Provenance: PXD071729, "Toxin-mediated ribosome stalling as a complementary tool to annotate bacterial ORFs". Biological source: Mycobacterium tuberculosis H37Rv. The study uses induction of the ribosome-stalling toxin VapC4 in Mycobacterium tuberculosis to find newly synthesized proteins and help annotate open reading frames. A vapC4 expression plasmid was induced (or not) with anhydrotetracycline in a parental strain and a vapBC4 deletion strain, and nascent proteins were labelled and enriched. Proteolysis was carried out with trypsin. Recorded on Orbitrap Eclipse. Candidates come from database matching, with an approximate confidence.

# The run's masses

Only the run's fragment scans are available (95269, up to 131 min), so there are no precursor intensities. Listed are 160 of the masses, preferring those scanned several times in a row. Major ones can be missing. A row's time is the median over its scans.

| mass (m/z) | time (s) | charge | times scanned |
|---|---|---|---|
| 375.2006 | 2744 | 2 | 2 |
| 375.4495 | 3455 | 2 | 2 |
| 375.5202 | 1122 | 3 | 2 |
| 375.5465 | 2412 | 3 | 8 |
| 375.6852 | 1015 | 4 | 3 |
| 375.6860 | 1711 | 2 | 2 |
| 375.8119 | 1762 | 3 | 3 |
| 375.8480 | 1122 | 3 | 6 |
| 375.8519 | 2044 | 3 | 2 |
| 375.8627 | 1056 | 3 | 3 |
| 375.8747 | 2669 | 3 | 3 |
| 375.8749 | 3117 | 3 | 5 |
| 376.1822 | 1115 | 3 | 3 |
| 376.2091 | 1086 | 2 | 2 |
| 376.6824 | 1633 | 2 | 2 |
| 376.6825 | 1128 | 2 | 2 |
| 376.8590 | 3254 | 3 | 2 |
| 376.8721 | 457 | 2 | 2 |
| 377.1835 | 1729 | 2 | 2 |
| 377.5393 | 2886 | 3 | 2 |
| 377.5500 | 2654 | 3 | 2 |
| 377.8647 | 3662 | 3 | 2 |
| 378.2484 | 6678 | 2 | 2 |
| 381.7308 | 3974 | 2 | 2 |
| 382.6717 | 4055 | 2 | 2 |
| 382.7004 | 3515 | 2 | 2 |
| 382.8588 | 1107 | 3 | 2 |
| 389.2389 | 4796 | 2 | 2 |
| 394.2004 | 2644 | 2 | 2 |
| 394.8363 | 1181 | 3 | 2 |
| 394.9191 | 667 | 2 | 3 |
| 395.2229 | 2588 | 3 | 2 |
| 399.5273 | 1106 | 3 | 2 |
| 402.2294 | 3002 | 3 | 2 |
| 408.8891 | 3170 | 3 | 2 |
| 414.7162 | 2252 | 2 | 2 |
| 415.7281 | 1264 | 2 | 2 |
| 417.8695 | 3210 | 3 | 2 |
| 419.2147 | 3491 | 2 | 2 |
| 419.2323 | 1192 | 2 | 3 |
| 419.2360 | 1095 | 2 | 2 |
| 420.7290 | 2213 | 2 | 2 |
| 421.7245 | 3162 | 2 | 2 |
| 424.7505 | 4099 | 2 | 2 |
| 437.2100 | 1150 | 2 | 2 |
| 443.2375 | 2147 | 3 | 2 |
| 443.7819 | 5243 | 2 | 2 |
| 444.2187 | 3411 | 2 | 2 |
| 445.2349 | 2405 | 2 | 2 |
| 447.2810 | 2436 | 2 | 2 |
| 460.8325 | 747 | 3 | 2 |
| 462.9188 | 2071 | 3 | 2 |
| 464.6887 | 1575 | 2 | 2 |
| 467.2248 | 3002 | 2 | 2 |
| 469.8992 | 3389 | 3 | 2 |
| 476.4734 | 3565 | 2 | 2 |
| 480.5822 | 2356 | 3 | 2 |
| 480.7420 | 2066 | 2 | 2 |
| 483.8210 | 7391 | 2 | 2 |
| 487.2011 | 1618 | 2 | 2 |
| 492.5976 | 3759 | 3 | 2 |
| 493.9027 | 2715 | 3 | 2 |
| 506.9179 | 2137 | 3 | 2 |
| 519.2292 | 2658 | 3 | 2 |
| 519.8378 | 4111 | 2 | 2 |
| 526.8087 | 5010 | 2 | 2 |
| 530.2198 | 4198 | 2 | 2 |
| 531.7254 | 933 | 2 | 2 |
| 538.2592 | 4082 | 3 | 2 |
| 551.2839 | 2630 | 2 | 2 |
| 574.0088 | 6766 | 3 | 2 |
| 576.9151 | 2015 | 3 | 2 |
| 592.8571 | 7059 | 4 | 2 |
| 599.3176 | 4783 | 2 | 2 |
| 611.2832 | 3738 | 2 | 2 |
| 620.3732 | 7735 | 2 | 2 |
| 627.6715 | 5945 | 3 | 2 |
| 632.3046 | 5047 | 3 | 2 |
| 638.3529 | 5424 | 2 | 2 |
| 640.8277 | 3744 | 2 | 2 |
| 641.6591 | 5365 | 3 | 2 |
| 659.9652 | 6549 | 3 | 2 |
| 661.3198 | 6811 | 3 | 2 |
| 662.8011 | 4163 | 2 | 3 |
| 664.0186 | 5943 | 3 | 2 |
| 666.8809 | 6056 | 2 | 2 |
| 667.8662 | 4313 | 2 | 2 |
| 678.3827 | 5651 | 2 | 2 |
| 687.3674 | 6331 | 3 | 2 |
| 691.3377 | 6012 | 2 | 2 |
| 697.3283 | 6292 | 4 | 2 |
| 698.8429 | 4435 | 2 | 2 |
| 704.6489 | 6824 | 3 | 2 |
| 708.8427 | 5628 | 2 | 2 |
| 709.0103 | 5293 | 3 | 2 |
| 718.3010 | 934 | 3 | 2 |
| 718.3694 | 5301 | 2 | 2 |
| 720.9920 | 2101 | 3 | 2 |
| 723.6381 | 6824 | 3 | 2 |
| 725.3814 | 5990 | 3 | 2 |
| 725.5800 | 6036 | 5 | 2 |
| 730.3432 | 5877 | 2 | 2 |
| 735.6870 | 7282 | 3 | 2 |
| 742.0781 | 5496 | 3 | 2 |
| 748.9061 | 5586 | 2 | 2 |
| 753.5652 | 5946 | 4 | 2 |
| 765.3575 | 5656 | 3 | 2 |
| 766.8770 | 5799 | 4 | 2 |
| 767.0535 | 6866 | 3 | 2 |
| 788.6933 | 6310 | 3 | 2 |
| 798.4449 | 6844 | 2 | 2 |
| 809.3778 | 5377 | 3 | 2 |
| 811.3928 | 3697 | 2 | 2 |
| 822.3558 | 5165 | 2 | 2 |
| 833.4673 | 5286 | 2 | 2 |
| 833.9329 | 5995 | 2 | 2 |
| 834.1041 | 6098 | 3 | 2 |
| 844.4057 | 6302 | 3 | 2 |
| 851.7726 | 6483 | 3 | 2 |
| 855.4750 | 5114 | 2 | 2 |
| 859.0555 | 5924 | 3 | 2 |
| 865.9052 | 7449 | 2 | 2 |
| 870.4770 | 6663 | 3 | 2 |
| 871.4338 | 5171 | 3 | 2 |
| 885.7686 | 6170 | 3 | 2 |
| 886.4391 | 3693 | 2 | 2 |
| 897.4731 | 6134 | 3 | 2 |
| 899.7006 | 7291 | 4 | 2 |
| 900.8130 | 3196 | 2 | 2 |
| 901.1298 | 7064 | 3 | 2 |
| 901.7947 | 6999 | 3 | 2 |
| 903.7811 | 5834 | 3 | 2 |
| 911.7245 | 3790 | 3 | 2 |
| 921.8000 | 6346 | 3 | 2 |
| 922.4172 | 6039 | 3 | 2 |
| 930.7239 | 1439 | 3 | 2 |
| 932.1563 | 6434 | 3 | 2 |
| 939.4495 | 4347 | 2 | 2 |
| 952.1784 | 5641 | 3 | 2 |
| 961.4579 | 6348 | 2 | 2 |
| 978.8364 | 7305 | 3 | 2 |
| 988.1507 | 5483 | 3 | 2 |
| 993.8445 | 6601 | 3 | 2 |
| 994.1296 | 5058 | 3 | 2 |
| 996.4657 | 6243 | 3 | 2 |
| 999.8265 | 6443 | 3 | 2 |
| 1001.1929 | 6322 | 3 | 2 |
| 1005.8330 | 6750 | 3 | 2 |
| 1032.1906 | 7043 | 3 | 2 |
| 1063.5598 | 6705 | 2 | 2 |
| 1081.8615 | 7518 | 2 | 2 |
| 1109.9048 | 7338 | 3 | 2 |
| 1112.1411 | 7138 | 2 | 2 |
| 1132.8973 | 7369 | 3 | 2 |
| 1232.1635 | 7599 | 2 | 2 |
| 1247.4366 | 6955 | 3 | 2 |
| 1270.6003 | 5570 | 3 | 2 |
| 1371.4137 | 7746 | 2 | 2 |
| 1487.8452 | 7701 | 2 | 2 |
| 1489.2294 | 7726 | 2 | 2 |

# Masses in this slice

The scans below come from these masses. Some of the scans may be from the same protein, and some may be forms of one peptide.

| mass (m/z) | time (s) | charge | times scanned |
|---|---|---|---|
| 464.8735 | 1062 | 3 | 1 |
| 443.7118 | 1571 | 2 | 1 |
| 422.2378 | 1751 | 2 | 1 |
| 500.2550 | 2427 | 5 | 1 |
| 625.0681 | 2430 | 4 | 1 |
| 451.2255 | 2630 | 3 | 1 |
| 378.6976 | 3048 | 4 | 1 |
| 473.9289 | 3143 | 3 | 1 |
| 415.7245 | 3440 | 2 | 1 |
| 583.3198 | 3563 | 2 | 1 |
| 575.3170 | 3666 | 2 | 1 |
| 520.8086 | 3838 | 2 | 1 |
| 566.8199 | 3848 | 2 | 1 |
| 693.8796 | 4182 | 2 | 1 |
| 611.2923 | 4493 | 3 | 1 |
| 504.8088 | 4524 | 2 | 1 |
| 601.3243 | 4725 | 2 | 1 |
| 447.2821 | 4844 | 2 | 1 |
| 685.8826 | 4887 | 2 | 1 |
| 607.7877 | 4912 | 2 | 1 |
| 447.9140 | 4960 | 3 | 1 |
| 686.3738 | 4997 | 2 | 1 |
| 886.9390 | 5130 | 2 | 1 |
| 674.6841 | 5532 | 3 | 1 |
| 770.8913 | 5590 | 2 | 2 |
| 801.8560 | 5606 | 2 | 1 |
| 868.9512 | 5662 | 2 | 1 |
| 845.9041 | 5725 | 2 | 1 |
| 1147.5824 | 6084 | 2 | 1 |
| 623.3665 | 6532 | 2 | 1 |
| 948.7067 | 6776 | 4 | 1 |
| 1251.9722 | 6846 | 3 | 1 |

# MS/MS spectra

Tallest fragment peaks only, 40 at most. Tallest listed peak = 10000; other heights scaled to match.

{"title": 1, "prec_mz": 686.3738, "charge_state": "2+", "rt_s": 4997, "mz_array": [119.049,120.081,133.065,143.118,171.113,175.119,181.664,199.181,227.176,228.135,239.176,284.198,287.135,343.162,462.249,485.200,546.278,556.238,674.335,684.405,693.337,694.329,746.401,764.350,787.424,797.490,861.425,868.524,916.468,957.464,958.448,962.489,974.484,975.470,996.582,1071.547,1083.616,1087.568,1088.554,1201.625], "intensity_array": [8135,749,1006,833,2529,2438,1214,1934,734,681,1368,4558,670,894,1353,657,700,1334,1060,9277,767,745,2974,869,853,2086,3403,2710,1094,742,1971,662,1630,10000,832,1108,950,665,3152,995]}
Fragment ions:
175.119 → y1
462.249 → y4
746.401 → y7
861.425 → y8
975.470 → y9
1088.554 → y10
171.113 → b2
284.198 → b3
958.448 → y9-NH3
143.118 → a2
199.181 → internal-LI-CO
227.176 → internal-LI
228.135 → internal-IN
343.162 → internal-INN(deam)
Leading candidate: VALINN(deam)GNLGMVR - very strong, 99%
From: Acetolactate synthase large subunit IlvB1 (ilvB1, P9WG41)

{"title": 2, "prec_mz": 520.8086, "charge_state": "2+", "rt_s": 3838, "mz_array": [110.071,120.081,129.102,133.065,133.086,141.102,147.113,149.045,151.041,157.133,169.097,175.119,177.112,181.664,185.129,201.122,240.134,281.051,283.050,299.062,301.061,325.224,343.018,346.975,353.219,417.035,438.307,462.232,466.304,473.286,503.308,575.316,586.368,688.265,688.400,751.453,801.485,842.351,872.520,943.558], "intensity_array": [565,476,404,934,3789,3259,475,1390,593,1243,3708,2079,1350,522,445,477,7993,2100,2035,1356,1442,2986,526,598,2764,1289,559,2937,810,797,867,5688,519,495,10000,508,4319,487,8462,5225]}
Fragment ions:
175.119 → y1
462.232 → y4
575.316 → y5
688.400 → y6
801.485 → y7
872.520 → y8
943.558 → y9
169.097 → b2
240.134 → b3
353.219 → b4
466.304 → b5
141.102 → a2
325.224 → a4
438.307 → a5
157.133 → internal-AI-CO
185.129 → internal-AI
201.122 → internal-IS
Leading candidate: PAAILISAER - very strong, 99%
From: Putative antitoxin Rv0268c (Rv0268c, P95225)

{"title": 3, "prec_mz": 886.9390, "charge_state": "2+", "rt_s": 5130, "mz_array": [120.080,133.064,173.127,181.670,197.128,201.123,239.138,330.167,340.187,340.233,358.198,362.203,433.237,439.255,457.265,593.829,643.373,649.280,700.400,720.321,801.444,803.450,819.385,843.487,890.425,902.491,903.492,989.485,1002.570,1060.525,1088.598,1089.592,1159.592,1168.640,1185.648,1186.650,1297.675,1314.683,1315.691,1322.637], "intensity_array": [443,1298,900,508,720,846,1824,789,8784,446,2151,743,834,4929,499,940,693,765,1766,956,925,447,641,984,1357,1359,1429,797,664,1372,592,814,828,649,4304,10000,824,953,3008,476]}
Fragment ions:
649.280 → y6
720.321 → y7
819.385 → y8
890.425 → y9
989.485 → y10
1060.525 → y11
1159.592 → y12
1322.637 → y13
120.080 → imm F
Leading candidate: TTFTYVAVAVAGSDDQK - strong, 90%
From: ER-bound oxygenase mpaB/mpaB'/Rubber oxygenase catalytic domain-containing protein (Rv0276, O53682)

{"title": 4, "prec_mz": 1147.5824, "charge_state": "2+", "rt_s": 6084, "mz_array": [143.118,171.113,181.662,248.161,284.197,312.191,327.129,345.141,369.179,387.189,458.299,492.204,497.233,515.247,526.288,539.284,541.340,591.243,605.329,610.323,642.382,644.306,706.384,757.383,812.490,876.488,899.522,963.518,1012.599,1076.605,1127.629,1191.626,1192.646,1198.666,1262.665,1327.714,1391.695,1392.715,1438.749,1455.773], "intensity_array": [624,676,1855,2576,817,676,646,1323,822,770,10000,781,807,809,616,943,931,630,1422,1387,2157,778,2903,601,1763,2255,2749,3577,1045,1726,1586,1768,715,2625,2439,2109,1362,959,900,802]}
Fragment ions:
248.161 → y2
458.299 → y4
605.329 → y5
706.384 → y6
876.488 → y8
963.518 → y9
1076.605 → y10
1191.626 → y11
1262.665 → y12
171.113 → b2
284.197 → b3
642.382 → y6-CH4SO
812.490 → y8-CH4SO
899.522 → y9-CH4SO
1012.599 → y10-CH4SO
1127.629 → y11-CH4SO
1198.666 → y12-CH4SO
1327.714 → y13-CH4SO
1455.773 → y14-CH4SO
539.284 → b6-H2O
610.323 → b7-H2O
757.383 → b8-H2O
143.118 → a2
312.191 → internal-PIT
345.141 → internal-GTDA
387.189 → internal-IGTD
Leading candidate: GLIGTDAFQEADISGITM(ox)PITK - very strong, 99%
From: Acetolactate synthase large subunit IlvB1 (ilvB1, P9WG41)

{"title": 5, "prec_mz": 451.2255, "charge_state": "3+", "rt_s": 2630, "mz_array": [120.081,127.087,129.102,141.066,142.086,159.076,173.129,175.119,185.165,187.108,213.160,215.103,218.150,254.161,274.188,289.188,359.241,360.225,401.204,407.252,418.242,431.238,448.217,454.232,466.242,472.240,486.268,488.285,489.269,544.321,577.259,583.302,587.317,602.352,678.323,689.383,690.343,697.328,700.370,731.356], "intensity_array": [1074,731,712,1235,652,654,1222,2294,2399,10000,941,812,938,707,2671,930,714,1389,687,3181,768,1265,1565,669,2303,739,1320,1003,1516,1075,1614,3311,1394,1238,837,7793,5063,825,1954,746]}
Fragment ions:
175.119 → y1
359.241 → y3
488.285 → y4
700.370 → y6
583.302 → y10^2
448.217 → y8-NH3^2
731.356 → b7-H2O
159.076 → a2
Leading candidate: ADPRPDPDELAR - strong, 90%
From: Purine nucleoside phosphorylase (punA, P9WP01)

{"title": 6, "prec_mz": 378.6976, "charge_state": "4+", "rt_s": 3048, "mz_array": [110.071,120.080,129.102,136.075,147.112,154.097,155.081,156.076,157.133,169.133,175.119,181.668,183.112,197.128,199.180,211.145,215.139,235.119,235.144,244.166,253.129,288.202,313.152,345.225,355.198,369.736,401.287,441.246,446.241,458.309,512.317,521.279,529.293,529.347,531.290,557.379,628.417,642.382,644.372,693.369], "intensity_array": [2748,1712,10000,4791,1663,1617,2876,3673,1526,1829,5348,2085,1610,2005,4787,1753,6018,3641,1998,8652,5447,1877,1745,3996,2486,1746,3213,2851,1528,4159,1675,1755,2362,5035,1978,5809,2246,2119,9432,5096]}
Fragment ions:
156.076 → y1
253.129 → y2
693.369 → y6
521.279 → y9^2
235.119 → y2-H2O
110.071 → imm H
136.075 → imm Y
Leading candidate: MELPGYKPNTKPH - strong, 90%
From: Acetolactate synthase large subunit IlvB1 (ilvB1, P9WG41)

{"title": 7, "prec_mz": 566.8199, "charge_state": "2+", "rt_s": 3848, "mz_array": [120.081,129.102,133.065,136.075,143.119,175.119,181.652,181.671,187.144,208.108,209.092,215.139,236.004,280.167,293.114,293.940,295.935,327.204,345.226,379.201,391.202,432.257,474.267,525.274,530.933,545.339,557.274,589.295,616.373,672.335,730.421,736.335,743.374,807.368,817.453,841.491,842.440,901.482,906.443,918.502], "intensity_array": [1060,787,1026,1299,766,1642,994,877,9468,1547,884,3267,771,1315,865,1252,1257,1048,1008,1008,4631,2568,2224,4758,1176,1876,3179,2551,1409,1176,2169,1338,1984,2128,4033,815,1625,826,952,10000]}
Fragment ions:
175.119 → y1
432.257 → y4
545.339 → y5
616.373 → y6
730.421 → y7
817.453 → y8
918.502 → y9
215.139 → b2
901.482 → y9-NH3
187.144 → a2
Leading candidate: TLTSNALGLSR - very strong, 99%
From: Conserved protein (Rv3438, I6X7B3)

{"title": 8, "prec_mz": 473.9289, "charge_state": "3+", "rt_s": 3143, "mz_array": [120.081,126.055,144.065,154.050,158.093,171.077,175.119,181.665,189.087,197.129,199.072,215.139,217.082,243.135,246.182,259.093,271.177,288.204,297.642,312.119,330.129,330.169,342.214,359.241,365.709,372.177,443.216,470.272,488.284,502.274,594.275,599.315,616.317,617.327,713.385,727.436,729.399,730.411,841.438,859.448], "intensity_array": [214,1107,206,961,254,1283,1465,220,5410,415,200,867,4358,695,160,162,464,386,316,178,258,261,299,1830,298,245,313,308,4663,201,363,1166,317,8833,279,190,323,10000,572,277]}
Fragment ions:
246.182 → y2
727.436 → y7
594.275 → b5
297.642 → b5^2
Leading candidate: NRHADVPIVGDVK - strong, 90%
From: Acetolactate synthase large subunit IlvB1 (ilvB1, P9WG41)
Likely also present: SEIEEALR [z=2] - y1 175.119, b2 217.082, y2 288.204, b3 330.169, y3 359.241, y4 488.284, y5 617.327, y6 730.411, y7 859.448

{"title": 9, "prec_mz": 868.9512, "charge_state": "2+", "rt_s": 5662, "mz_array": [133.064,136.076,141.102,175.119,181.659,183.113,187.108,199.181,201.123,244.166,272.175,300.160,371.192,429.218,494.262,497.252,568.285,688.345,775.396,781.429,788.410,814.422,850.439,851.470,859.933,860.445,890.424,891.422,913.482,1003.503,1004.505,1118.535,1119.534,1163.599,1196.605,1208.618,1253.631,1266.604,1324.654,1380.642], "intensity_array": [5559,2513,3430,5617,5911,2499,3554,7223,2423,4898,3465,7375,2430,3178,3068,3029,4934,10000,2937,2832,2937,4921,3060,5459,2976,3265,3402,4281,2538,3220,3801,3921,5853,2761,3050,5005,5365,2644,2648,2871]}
Fragment ions:
497.252 → y5
568.285 → y6
814.422 → y8
913.482 → y9
1196.605 → y12
1253.631 → y13
1324.654 → y14
300.160 → b3
775.396 → y16-NH3^2
859.933 → parent-H2O^2
860.445 → parent-NH3^2
371.192 → internal-GEIA
Leading candidate: LGEIAGPDAVFVAGVGQH - strong, 90%
From: Acetolactate synthase large subunit IlvB1 (ilvB1, P9WG41)

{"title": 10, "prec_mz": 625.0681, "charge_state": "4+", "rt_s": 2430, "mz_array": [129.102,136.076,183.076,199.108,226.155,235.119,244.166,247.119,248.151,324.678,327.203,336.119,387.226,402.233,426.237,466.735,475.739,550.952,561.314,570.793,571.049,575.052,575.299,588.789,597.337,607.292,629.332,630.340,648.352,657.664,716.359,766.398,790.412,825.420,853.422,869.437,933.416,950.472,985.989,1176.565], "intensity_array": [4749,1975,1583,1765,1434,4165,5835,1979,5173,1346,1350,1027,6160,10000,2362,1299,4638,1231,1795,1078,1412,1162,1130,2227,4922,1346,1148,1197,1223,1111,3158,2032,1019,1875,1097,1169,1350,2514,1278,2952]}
Fragment ions:
244.166 → y2
629.332 → y6
716.359 → y7
853.422 → y8
950.472 → y9
475.739 → y9^2
1176.565 → y11
588.789 → y11^2
825.420 → y15^2
985.989 → y18^2
657.664 → y18^3
766.398 → y21^3
575.052 → y21^4
129.102 → y1-H2O
226.155 → y2-H2O
466.735 → y9-H2O^2
183.076 → b2-H2O
327.203 → internal-PTK
561.314 → internal-PTKPH
648.352 → internal-PTKPHS
575.299 → y21^4 13C
Leading candidate: (ac)-SAPTKPHSPTFKPEPHSAANEPK - strong, 90%
From: Acetolactate synthase large subunit IlvB1 (ilvB1, P9WG41)

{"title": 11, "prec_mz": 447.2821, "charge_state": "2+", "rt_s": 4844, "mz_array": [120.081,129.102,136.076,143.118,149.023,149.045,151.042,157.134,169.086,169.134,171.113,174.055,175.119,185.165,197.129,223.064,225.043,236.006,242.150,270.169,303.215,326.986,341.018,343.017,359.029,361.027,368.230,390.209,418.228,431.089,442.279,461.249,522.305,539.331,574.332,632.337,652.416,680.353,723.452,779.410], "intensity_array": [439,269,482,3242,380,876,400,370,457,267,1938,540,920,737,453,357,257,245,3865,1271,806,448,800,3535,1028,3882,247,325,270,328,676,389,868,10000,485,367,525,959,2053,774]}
Fragment ions:
175.119 → y1
442.279 → y4
539.331 → y5
270.169 → y5^2
652.416 → y6
723.452 → y7
171.113 → b2
242.150 → b3
368.230 → y3-NH3
522.305 → y5-NH3
143.118 → a2
Leading candidate: GIALPGPLR - very strong, 99%
From: ER-bound oxygenase mpaB/mpaB'/Rubber oxygenase catalytic domain-containing protein (Rv0276, O53682)

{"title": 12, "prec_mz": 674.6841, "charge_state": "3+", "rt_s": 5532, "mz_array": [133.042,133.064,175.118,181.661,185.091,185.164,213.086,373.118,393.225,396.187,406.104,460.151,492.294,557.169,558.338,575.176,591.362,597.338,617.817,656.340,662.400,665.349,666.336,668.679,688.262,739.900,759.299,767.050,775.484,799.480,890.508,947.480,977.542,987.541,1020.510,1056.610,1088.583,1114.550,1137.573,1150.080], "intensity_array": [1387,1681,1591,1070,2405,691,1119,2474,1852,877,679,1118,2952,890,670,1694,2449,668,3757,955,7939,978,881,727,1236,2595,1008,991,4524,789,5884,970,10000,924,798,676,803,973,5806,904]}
Fragment ions:
175.118 → y1
558.338 → y5
799.480 → y8
1056.610 → y11
597.338 → y12^2
739.900 → y15^2
947.480 → y19^2
396.187 → b4-NH3
668.679 → parent-H2O^3
Leading candidate: QNLGMPGMHGTVAAVAALQR - strong, 90%
From: Acetolactate synthase large subunit IlvB1 (ilvB1, P9WG41)

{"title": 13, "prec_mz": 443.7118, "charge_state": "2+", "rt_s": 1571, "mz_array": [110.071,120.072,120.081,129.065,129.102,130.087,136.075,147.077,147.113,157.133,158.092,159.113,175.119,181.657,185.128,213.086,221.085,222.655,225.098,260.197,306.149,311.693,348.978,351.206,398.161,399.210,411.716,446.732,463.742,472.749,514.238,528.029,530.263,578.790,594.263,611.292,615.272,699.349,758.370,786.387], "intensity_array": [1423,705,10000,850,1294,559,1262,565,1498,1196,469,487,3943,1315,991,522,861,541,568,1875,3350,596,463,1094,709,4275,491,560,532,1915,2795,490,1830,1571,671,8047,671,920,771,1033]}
Fragment ions:
175.119 → y1
399.210 → y3
514.238 → y4
611.292 → y5
306.149 → y5^2
129.065 → b2
158.092 → y1-NH3
594.263 → y5-NH3
213.086 → internal-PD
225.098 → internal-SH
110.071 → imm H
120.081 → imm F
Leading candidate: GAFPDSHR - very strong, 99%
From: Acetolactate synthase large subunit IlvB1 (ilvB1, P9WG41)

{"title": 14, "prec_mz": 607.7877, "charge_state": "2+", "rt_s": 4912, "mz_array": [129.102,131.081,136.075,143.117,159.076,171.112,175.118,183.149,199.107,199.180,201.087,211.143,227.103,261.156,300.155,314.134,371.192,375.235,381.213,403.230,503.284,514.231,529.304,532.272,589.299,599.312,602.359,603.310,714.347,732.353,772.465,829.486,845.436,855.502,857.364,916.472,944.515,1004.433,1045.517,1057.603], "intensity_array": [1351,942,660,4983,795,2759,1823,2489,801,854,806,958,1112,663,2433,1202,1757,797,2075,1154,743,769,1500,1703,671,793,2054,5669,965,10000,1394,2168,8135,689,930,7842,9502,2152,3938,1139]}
Fragment ions:
514.231 → y5
857.364 → y8
1004.433 → y9
211.143 → b2
183.149 → a2
Leading candidate: PLFDDITEGHA - weak, 60%
From: Acetolactate synthase large subunit IlvB1 (ilvB1, P9WG41), if the peptide is right

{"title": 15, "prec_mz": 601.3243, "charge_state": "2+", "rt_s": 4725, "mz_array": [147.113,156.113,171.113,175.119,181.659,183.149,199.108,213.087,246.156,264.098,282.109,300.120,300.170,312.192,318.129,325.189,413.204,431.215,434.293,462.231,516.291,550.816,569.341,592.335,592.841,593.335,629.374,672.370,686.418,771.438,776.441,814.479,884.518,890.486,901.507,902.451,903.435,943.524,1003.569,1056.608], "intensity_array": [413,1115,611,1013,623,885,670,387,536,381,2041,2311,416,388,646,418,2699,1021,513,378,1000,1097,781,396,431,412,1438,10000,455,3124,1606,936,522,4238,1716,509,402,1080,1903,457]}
Fragment ions:
175.119 → y1
246.156 → y2
462.231 → y4
672.370 → y6
771.438 → y7
884.518 → y8
318.129 → b3
431.215 → b4
213.087 → b2-H2O
300.120 → b3-H2O
413.204 → b4-H2O
Leading candidate: (ac)-TSSLVPISEAR - very strong, 99%
From: Putative antitoxin Rv0268c (Rv0268c, P95225)

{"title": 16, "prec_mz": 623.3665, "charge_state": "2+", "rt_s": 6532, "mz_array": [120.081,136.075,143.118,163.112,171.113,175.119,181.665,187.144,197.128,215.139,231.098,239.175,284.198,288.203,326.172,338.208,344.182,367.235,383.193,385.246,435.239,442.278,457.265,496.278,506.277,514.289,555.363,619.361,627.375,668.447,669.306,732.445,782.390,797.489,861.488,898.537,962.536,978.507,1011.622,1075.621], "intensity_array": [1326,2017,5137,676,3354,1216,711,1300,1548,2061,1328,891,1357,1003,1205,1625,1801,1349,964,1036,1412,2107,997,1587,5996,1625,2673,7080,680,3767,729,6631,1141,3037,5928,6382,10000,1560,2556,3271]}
Fragment ions:
175.119 → y1
288.203 → y2
435.239 → y3
506.277 → y4
619.361 → y5
732.445 → y6
861.488 → y7
962.536 → y8
1075.621 → y9
171.113 → b2
284.198 → b3
385.246 → b4
514.289 → b5
627.375 → b6
442.278 → y4-CH4SO
555.363 → y5-CH4SO
668.447 → y6-CH4SO
797.489 → y7-CH4SO
898.537 → y8-CH4SO
1011.622 → y9-CH4SO
367.235 → b4-H2O
496.278 → b5-H2O
143.118 → a2
187.144 → internal-IT-CO
197.128 → internal-IT-H2O
215.139 → internal-IT
231.098 → internal-TE
326.172 → internal-ITE-H2O
344.182 → internal-ITE
457.265 → internal-ITEL
Leading candidate: AVITELIAM(ox)LR - very strong, 99%
From: Acetolactate synthase large subunit IlvB1 (ilvB1, P9WG41)

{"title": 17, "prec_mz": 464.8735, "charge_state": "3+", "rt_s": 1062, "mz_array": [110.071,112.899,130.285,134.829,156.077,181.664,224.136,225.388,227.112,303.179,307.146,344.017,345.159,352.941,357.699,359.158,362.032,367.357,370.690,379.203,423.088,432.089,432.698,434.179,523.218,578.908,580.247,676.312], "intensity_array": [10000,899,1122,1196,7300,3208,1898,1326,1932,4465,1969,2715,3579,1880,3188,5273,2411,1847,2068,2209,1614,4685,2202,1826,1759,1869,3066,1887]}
Fragment ions:
156.077 → y1
227.112 → y2
676.312 → y7
523.218 → b5
580.247 → b6
359.158 → b7^2
434.179 → b4-H2O
110.071 → imm H
Leading candidate: HEQGAGHAASGYAH - moderate, 80%
From: Acetolactate synthase large subunit IlvB1 (ilvB1, P9WG41), if the peptide is right

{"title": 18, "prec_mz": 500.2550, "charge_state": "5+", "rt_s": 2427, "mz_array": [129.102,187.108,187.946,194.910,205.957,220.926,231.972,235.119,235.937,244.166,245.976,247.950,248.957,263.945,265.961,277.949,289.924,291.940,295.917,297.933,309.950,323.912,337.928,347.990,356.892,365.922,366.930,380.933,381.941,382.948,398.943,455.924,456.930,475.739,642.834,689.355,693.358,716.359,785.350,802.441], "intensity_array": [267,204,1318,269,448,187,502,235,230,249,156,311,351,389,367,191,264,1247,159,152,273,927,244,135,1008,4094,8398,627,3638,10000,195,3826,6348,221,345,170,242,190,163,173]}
Same neutral mass as scan 10, in a different charge state and at about the same time. Shared peaks include that scan's y2, y7 and y9^2.
Fragment ions:
244.166 → y2
187.108 → y3^2
716.359 → y7
475.739 → y9^2
129.102 → y1-H2O
Leading candidate: (ac)-SAPTKPHSPTFKPEPHSAANEPK - weak, 55%
From: Acetolactate synthase large subunit IlvB1 (ilvB1, P9WG41), if the peptide is right

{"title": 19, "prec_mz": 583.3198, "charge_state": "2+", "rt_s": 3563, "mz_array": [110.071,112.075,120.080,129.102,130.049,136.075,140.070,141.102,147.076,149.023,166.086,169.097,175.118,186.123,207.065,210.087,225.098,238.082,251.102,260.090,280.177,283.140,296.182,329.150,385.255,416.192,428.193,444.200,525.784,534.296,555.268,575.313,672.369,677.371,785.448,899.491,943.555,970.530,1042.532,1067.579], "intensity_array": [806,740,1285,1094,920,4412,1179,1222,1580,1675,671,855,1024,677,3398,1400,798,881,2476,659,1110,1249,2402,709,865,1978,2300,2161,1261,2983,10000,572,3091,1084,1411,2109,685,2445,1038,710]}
Fragment ions:
147.076 → y1
677.371 → b6
130.049 → y1-NH3
280.177 → a3
110.071 → imm H
Leading candidate: HVALQQLTGAQ - weak, 55%
From: Acetolactate synthase large subunit IlvB1 (ilvB1, P9WG41), if the peptide is right

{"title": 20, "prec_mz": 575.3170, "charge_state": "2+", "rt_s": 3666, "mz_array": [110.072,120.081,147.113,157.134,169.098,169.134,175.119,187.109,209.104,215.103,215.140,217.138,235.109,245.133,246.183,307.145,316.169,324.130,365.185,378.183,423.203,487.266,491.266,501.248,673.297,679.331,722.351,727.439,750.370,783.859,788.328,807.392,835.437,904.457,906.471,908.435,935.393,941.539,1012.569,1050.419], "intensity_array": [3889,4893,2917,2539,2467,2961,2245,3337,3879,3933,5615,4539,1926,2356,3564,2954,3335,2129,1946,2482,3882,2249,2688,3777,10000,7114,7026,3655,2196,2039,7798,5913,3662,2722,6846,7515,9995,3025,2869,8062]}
Against scan 8, the neutral mass is about 270.15 Da lighter. Recurring here: that scan's y2 and y7. Shifted by that mass: that scan's b5 to 324.130 (b3 here).
Fragment ions:
147.113 → y1
246.183 → y2
727.439 → y7
941.539 → y9
1012.569 → y10
209.104 → b2
324.130 → b3
423.203 → b4
904.457 → b9
110.072 → imm H
Leading candidate: HADVPIVGDVK - very strong, 99%
From: Acetolactate synthase large subunit IlvB1 (ilvB1, P9WG41)
Likely also present: VDFDGDYYR [z=2] - y1 175.119, b2 215.103, y3 501.248, y5 673.297, y6 788.328, y7 935.393, y8 1050.419

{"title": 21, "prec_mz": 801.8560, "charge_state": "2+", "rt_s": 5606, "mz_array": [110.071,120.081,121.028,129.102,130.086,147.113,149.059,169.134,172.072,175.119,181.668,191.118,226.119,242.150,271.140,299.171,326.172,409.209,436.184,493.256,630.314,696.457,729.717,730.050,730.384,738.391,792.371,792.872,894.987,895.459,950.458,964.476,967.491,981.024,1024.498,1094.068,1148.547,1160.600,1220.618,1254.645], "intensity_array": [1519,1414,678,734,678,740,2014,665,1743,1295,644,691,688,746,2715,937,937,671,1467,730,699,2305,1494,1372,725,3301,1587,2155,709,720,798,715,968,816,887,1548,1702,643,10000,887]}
Fragment ions: no assignments
Leading candidate: unassigned

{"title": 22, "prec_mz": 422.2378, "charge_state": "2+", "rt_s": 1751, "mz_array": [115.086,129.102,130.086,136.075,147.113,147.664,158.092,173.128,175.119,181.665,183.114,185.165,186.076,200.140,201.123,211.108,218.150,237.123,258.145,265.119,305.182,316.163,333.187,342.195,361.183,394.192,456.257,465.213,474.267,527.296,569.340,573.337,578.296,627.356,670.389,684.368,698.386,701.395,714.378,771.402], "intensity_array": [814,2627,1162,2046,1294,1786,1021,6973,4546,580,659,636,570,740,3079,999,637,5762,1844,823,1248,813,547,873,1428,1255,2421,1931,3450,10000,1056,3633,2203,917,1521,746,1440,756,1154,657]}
Fragment ions:
175.119 → y1
361.183 → y3
474.267 → y4
573.337 → y5
701.395 → y6
158.092 → y1-NH3
456.257 → y4-H2O
684.368 → y6-NH3
342.195 → y6-H2O^2
115.086 → a2
Leading candidate: AAQVIADR - very strong, 99%
From: Purine nucleoside phosphorylase (punA, P9WP01)

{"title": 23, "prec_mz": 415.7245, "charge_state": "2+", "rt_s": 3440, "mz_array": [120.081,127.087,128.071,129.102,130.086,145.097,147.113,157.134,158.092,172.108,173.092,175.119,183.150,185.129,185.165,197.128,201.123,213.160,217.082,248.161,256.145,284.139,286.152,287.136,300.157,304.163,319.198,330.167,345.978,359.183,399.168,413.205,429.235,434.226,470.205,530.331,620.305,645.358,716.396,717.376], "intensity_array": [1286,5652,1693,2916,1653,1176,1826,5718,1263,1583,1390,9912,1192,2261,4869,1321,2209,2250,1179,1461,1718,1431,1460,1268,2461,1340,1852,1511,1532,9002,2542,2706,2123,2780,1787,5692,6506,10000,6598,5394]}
Fragment ions:
147.113 → y1
248.161 → y2
319.198 → y3
434.226 → y4
620.305 → y5
359.183 → y6^2
129.102 → y1-H2O
130.086 → y1-NH3
183.150 → a2
399.168 → internal-PWD
470.205 → internal-PWDA
Leading candidate: LPWDATK - very strong, 99%
From: ER-bound oxygenase mpaB/mpaB'/Rubber oxygenase catalytic domain-containing protein (Rv0276, O53682)

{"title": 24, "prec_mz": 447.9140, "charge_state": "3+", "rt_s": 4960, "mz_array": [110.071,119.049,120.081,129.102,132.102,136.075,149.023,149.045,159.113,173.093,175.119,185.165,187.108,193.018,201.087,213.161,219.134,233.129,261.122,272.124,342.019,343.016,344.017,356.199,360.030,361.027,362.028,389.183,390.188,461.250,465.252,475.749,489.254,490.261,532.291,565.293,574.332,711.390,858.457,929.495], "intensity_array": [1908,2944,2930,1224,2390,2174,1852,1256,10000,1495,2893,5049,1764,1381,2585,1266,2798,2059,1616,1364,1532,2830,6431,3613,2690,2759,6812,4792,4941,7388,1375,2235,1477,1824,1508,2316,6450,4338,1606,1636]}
Fragment ions:
175.119 → y1
461.250 → y5
574.332 → y6
711.390 → y7
356.199 → y7^2
858.457 → y8
929.495 → y9
465.252 → y9^2
565.293 → y11^2
213.161 → b2
185.165 → a2
272.124 → internal-AEA
110.071 → imm H
120.081 → imm F
Leading candidate: VLAEAFHIAASGR - very strong, 99%
From: Acetolactate synthase large subunit IlvB1 (ilvB1, P9WG41)

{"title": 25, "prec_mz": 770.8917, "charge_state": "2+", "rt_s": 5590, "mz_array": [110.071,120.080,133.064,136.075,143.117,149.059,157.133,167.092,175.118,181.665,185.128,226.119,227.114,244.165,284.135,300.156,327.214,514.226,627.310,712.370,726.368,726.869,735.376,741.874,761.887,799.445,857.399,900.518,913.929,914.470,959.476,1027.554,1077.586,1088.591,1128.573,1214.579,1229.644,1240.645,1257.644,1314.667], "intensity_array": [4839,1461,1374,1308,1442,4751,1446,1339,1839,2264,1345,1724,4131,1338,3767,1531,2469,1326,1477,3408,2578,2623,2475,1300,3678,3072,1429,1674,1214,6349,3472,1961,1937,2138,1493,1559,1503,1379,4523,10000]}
Fragment ions:
227.114 → y2
284.135 → y3
514.226 → y5
627.310 → y6
327.214 → b3
799.445 → b7
914.470 → b8
1027.554 → b9
1257.644 → b11
1314.667 → b12
726.368 → b13^2
143.117 → a2
1229.644 → a11
761.887 → parent-H2O^2
110.071 → imm H
120.080 → imm F
726.869 → b13^2 13C
Leading candidate: GIRPLFDDITEGHA - very strong, 99%
From: Acetolactate synthase large subunit IlvB1 (ilvB1, P9WG41)

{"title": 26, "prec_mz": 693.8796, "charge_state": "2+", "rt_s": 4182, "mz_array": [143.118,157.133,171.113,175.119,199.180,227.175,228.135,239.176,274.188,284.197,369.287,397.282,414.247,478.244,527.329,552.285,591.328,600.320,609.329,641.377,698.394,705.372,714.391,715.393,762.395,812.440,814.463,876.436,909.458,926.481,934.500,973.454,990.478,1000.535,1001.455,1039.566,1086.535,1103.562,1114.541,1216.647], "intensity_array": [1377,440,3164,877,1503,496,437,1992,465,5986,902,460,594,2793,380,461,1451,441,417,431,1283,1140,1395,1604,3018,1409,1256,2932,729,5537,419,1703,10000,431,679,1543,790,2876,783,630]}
Compared with scan 1, this peptide measures about 15.01 Da heavier. Recurring here: that scan's b2, b3 and y1. Moved by the same mass: that scan's y8 to 876.436, y9 to 990.478, y10 to 1103.562.
Fragment ions:
175.119 → y1
274.188 → y2
478.244 → y4
591.328 → y5
705.372 → y6
762.395 → y7
876.436 → y8
990.478 → y9
1103.562 → y10
552.285 → y10^2
1216.647 → y11
171.113 → b2
284.197 → b3
397.282 → b4
414.247 → y4-CH4SO
527.329 → y5-CH4SO
641.377 → y6-CH4SO
698.394 → y7-CH4SO
812.440 → y8-CH4SO
926.481 → y9-CH4SO
973.454 → y9-NH3
1039.566 → y10-CH4SO
1086.535 → y10-NH3
143.118 → a2
369.287 → a4
199.180 → internal-LI-CO
227.175 → internal-LI
228.135 → internal-IN
Leading candidate: VALINNGNLGM(ox)VR - very strong, 99%
From: Acetolactate synthase large subunit IlvB1 (ilvB1, P9WG41)

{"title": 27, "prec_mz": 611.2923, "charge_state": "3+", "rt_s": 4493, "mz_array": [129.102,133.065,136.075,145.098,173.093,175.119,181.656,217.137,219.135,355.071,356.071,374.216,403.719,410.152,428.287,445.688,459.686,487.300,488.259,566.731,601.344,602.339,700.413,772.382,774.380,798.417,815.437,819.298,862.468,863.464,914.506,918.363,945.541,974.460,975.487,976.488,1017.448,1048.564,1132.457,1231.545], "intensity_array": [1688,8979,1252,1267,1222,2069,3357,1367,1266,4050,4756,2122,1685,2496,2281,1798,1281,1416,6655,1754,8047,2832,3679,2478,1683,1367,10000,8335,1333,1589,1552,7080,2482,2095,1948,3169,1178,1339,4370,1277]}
Fragment ions:
175.119 → y1
374.216 → y3
488.259 → y4
601.344 → y5
700.413 → y6
815.437 → y7
914.506 → y8
819.298 → b6
410.152 → b6^2
918.363 → b7
459.686 → b7^2
1017.448 → b8
1132.457 → b9
566.731 → b9^2
1231.545 → b10
798.417 → y7-NH3
Leading candidate: C(cam)EREEDVVDVINQAR - very strong, 99%
From: Acetolactate synthase large subunit IlvB1 (ilvB1, P9WG41)

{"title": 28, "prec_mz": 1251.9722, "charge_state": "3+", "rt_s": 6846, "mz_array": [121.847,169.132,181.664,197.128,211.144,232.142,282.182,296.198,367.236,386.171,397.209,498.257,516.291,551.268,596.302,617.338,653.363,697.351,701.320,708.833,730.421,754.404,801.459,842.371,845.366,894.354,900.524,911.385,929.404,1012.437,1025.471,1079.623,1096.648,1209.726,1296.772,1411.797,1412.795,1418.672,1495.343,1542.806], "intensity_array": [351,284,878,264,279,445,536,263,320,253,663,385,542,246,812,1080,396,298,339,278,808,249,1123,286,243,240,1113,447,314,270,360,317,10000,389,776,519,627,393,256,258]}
Fragment ions:
232.142 → y2
516.291 → y5
617.338 → y6
730.421 → y7
801.459 → y8
900.524 → y9
1096.648 → y11
1209.726 → y12
1296.772 → y13
1411.797 → y14
1542.806 → y15
1079.623 → y11-NH3
701.320 → b7-H2O
845.366 → b9-H2O
169.132 → internal-PV-CO
197.128 → internal-PV
211.144 → internal-PL
282.182 → internal-PLA
296.198 → internal-PVV
367.236 → internal-PVVA
397.209 → internal-PLAD
596.302 → internal-PLADAQ
1412.795 → y14 13C
Leading candidate: VGVC(cam)MATSGPGATNLVTPLADAQMDSIPVVAITGQVGR - strong, 90%
From: Acetolactate synthase large subunit IlvB1 (ilvB1, P9WG41)

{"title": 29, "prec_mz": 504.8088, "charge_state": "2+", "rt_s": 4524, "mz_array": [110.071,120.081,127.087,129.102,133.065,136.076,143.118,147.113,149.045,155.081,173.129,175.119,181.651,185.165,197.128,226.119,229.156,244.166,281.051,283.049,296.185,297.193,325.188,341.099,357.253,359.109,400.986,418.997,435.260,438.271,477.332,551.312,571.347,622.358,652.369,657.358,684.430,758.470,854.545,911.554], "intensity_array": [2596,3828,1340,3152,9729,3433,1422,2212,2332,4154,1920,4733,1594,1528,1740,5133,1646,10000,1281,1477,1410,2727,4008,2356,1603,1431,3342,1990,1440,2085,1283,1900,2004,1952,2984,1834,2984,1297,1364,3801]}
Fragment ions:
147.113 → y1
244.166 → y2
357.253 → y3
571.347 → y5
684.430 → y6
854.545 → y8
911.554 → y9
155.081 → b2
226.119 → b3
325.188 → b4
438.271 → b5
652.369 → b7
129.102 → y1-H2O
127.087 → a2
297.193 → a4
Leading candidate: PGAVLVDIPK - very strong, 99%
From: Acetolactate synthase large subunit IlvB1 (ilvB1, P9WG41)

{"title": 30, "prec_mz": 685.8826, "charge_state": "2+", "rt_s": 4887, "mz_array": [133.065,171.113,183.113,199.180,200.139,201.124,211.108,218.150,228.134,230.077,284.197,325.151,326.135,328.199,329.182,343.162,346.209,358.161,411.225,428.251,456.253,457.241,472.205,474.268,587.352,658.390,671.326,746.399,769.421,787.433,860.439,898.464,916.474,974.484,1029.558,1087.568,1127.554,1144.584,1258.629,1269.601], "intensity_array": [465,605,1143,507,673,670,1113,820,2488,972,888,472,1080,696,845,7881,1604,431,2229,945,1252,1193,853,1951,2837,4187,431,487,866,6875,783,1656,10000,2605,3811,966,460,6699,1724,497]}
Against scan 1, the neutral mass is about 0.98 Da lighter. Shared peaks include that scan's b2, b3 and y7. Shifted by that mass: scan 1's y8 to 860.439, y9 to 974.484, y10 to 1087.568.
Fragment ions:
746.399 → y7
860.439 → y8
974.484 → y9
1087.568 → y10
171.113 → b2
284.197 → b3
Leading candidate: VALINNGNLGMVR - strong, 90%
From: Acetolactate synthase large subunit IlvB1 (ilvB1, P9WG41)
Likely also present: LNDLEEALQQAK [z=2] - y2 218.150, b2 228.134, b3 343.162, y3 346.209, y4 474.268, y5 587.352, y6 658.390, y7 787.433, y8 916.474, y9 1029.558, y10 1144.584, y11 1258.629

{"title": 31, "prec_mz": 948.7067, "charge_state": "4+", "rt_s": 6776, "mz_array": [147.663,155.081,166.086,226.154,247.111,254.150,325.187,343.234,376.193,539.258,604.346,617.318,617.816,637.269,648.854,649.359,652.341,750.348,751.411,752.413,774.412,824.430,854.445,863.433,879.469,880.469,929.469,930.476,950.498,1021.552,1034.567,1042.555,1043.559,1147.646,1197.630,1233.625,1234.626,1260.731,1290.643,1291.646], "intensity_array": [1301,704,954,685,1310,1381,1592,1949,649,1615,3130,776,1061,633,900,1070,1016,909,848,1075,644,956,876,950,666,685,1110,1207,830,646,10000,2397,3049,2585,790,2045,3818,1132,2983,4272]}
Fragment ions: no assignments
Leading candidate: no confident match

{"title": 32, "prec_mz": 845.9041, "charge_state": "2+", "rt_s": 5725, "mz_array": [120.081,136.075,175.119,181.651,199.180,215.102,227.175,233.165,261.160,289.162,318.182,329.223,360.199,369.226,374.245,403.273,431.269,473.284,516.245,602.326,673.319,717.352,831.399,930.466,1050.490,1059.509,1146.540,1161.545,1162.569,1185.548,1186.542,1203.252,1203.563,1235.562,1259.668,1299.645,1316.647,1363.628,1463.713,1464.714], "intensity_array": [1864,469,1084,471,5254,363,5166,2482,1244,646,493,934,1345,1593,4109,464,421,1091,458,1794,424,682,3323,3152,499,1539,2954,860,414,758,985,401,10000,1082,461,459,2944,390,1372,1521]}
Fragment ions:
175.119 → y1
369.226 → y3
1050.490 → y8
1235.562 → y10
1363.628 → y11
215.102 → b2
673.319 → y11-H2O^2
120.081 → imm F
Leading candidate: DVLQGQC(cam)TFSWPPR - strong, 90%
From: Acetolactate synthase large subunit IlvB1 (ilvB1, P9WG41)
Likely also present: IIFLGSEVNDEIANR [z=2] - b2 227.175, y2 289.162, y3 360.199, b3 374.245, y4 473.284, y5 602.326, y6 717.352, y7 831.399, y8 930.466, y9 1059.509, y10 1146.540, y11 1203.563, y12 1316.647, y13 1463.713

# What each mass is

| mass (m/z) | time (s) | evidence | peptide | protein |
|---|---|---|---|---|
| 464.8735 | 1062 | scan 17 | HEQGAGHAASGYAH (uncertain) | ilvB1, if the peptide is right |
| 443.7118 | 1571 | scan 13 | GAFPDSHR | ilvB1 |
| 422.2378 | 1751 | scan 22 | AAQVIADR | punA |
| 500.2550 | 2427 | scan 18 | (ac)-SAPTKPHSPTFKPEPHSAANEPK (uncertain) | ilvB1, if the peptide is right |
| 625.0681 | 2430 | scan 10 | (ac)-SAPTKPHSPTFKPEPHSAANEPK | ilvB1 |
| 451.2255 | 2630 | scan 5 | ADPRPDPDELAR | punA |
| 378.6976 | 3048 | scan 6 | MELPGYKPNTKPH | ilvB1 |
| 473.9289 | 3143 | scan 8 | NRHADVPIVGDVK | ilvB1 |
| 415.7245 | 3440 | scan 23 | LPWDATK | ER-bound oxygenase mpaB/mpaB'/Rubber oxygenase catalytic domain-containing protein (O53682) |
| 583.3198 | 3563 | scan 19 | HVALQQLTGAQ (uncertain) | ilvB1, if the peptide is right |
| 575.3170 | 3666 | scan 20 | HADVPIVGDVK | ilvB1 |
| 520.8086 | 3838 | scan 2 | PAAILISAER | Rv0268c |
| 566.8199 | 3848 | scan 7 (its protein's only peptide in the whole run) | TLTSNALGLSR | Conserved protein (I6X7B3) (rests on one peptide) |
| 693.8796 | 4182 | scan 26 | VALINNGNLGM(ox)VR | ilvB1 |
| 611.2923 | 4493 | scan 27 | C(cam)EREEDVVDVINQAR | ilvB1 |
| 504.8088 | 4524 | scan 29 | PGAVLVDIPK | ilvB1 |
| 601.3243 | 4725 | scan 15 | (ac)-TSSLVPISEAR | Rv0268c |
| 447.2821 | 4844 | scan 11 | GIALPGPLR | ER-bound oxygenase mpaB/mpaB'/Rubber oxygenase catalytic domain-containing protein (O53682) |
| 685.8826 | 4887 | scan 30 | VALINNGNLGMVR | ilvB1 |
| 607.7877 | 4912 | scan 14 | PLFDDITEGHA (uncertain) | ilvB1, if the peptide is right |
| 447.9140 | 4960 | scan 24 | VLAEAFHIAASGR | ilvB1 |
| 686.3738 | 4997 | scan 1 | VALINN(deam)GNLGMVR | ilvB1 |
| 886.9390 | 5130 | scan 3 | TTFTYVAVAVAGSDDQK | ER-bound oxygenase mpaB/mpaB'/Rubber oxygenase catalytic domain-containing protein (O53682) |
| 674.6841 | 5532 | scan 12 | QNLGMPGMHGTVAAVAALQR | ilvB1 |
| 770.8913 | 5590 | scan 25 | GIRPLFDDITEGHA | ilvB1 |
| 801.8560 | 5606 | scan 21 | unlabelled | - |
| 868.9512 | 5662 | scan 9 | LGEIAGPDAVFVAGVGQH | ilvB1 |
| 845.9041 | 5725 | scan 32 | DVLQGQC(cam)TFSWPPR | ilvB1 |
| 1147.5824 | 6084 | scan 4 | GLIGTDAFQEADISGITM(ox)PITK | ilvB1 |
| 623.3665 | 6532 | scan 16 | AVITELIAM(ox)LR | ilvB1 |
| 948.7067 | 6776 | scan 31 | unlabelled | - |
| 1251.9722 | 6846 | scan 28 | VGVC(cam)MATSGPGATNLVTPLADAQMDSIPVVAITGQVGR | ilvB1 |

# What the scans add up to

- Scans 1, 4, 6, 8, 9, 10, 12, 13, 16, 20, 24, 25, 26, 27, 28, 29, 30 and 32: 16 peptides of Acetolactate synthase large subunit IlvB1 (ilvB1, P9WG41). These scans cover residues 2-24, 102-161, 175-224, 277-304, 345-368, 413-430, 502-514, 554-568 and 605-618 of its 618 residues. Scans 14, 17, 18 and 19 may belong here too.
- Scans 2 and 15: 2 peptides of Putative antitoxin Rv0268c (Rv0268c, P95225). These scans cover residues 86-96 and 119-128 of its 169 residues.
- Scans 3, 11 and 23: 3 peptides of ER-bound oxygenase mpaB/mpaB'/Rubber oxygenase catalytic domain-containing protein (Rv0276, O53682). These scans cover residues 88-104, 222-230 and 255-261 of its 306 residues.
- Scans 5 and 22: 2 peptides of Purine nucleoside phosphorylase (punA, P9WP01). These scans cover residues 2-13 and 15-22 of its 268 residues.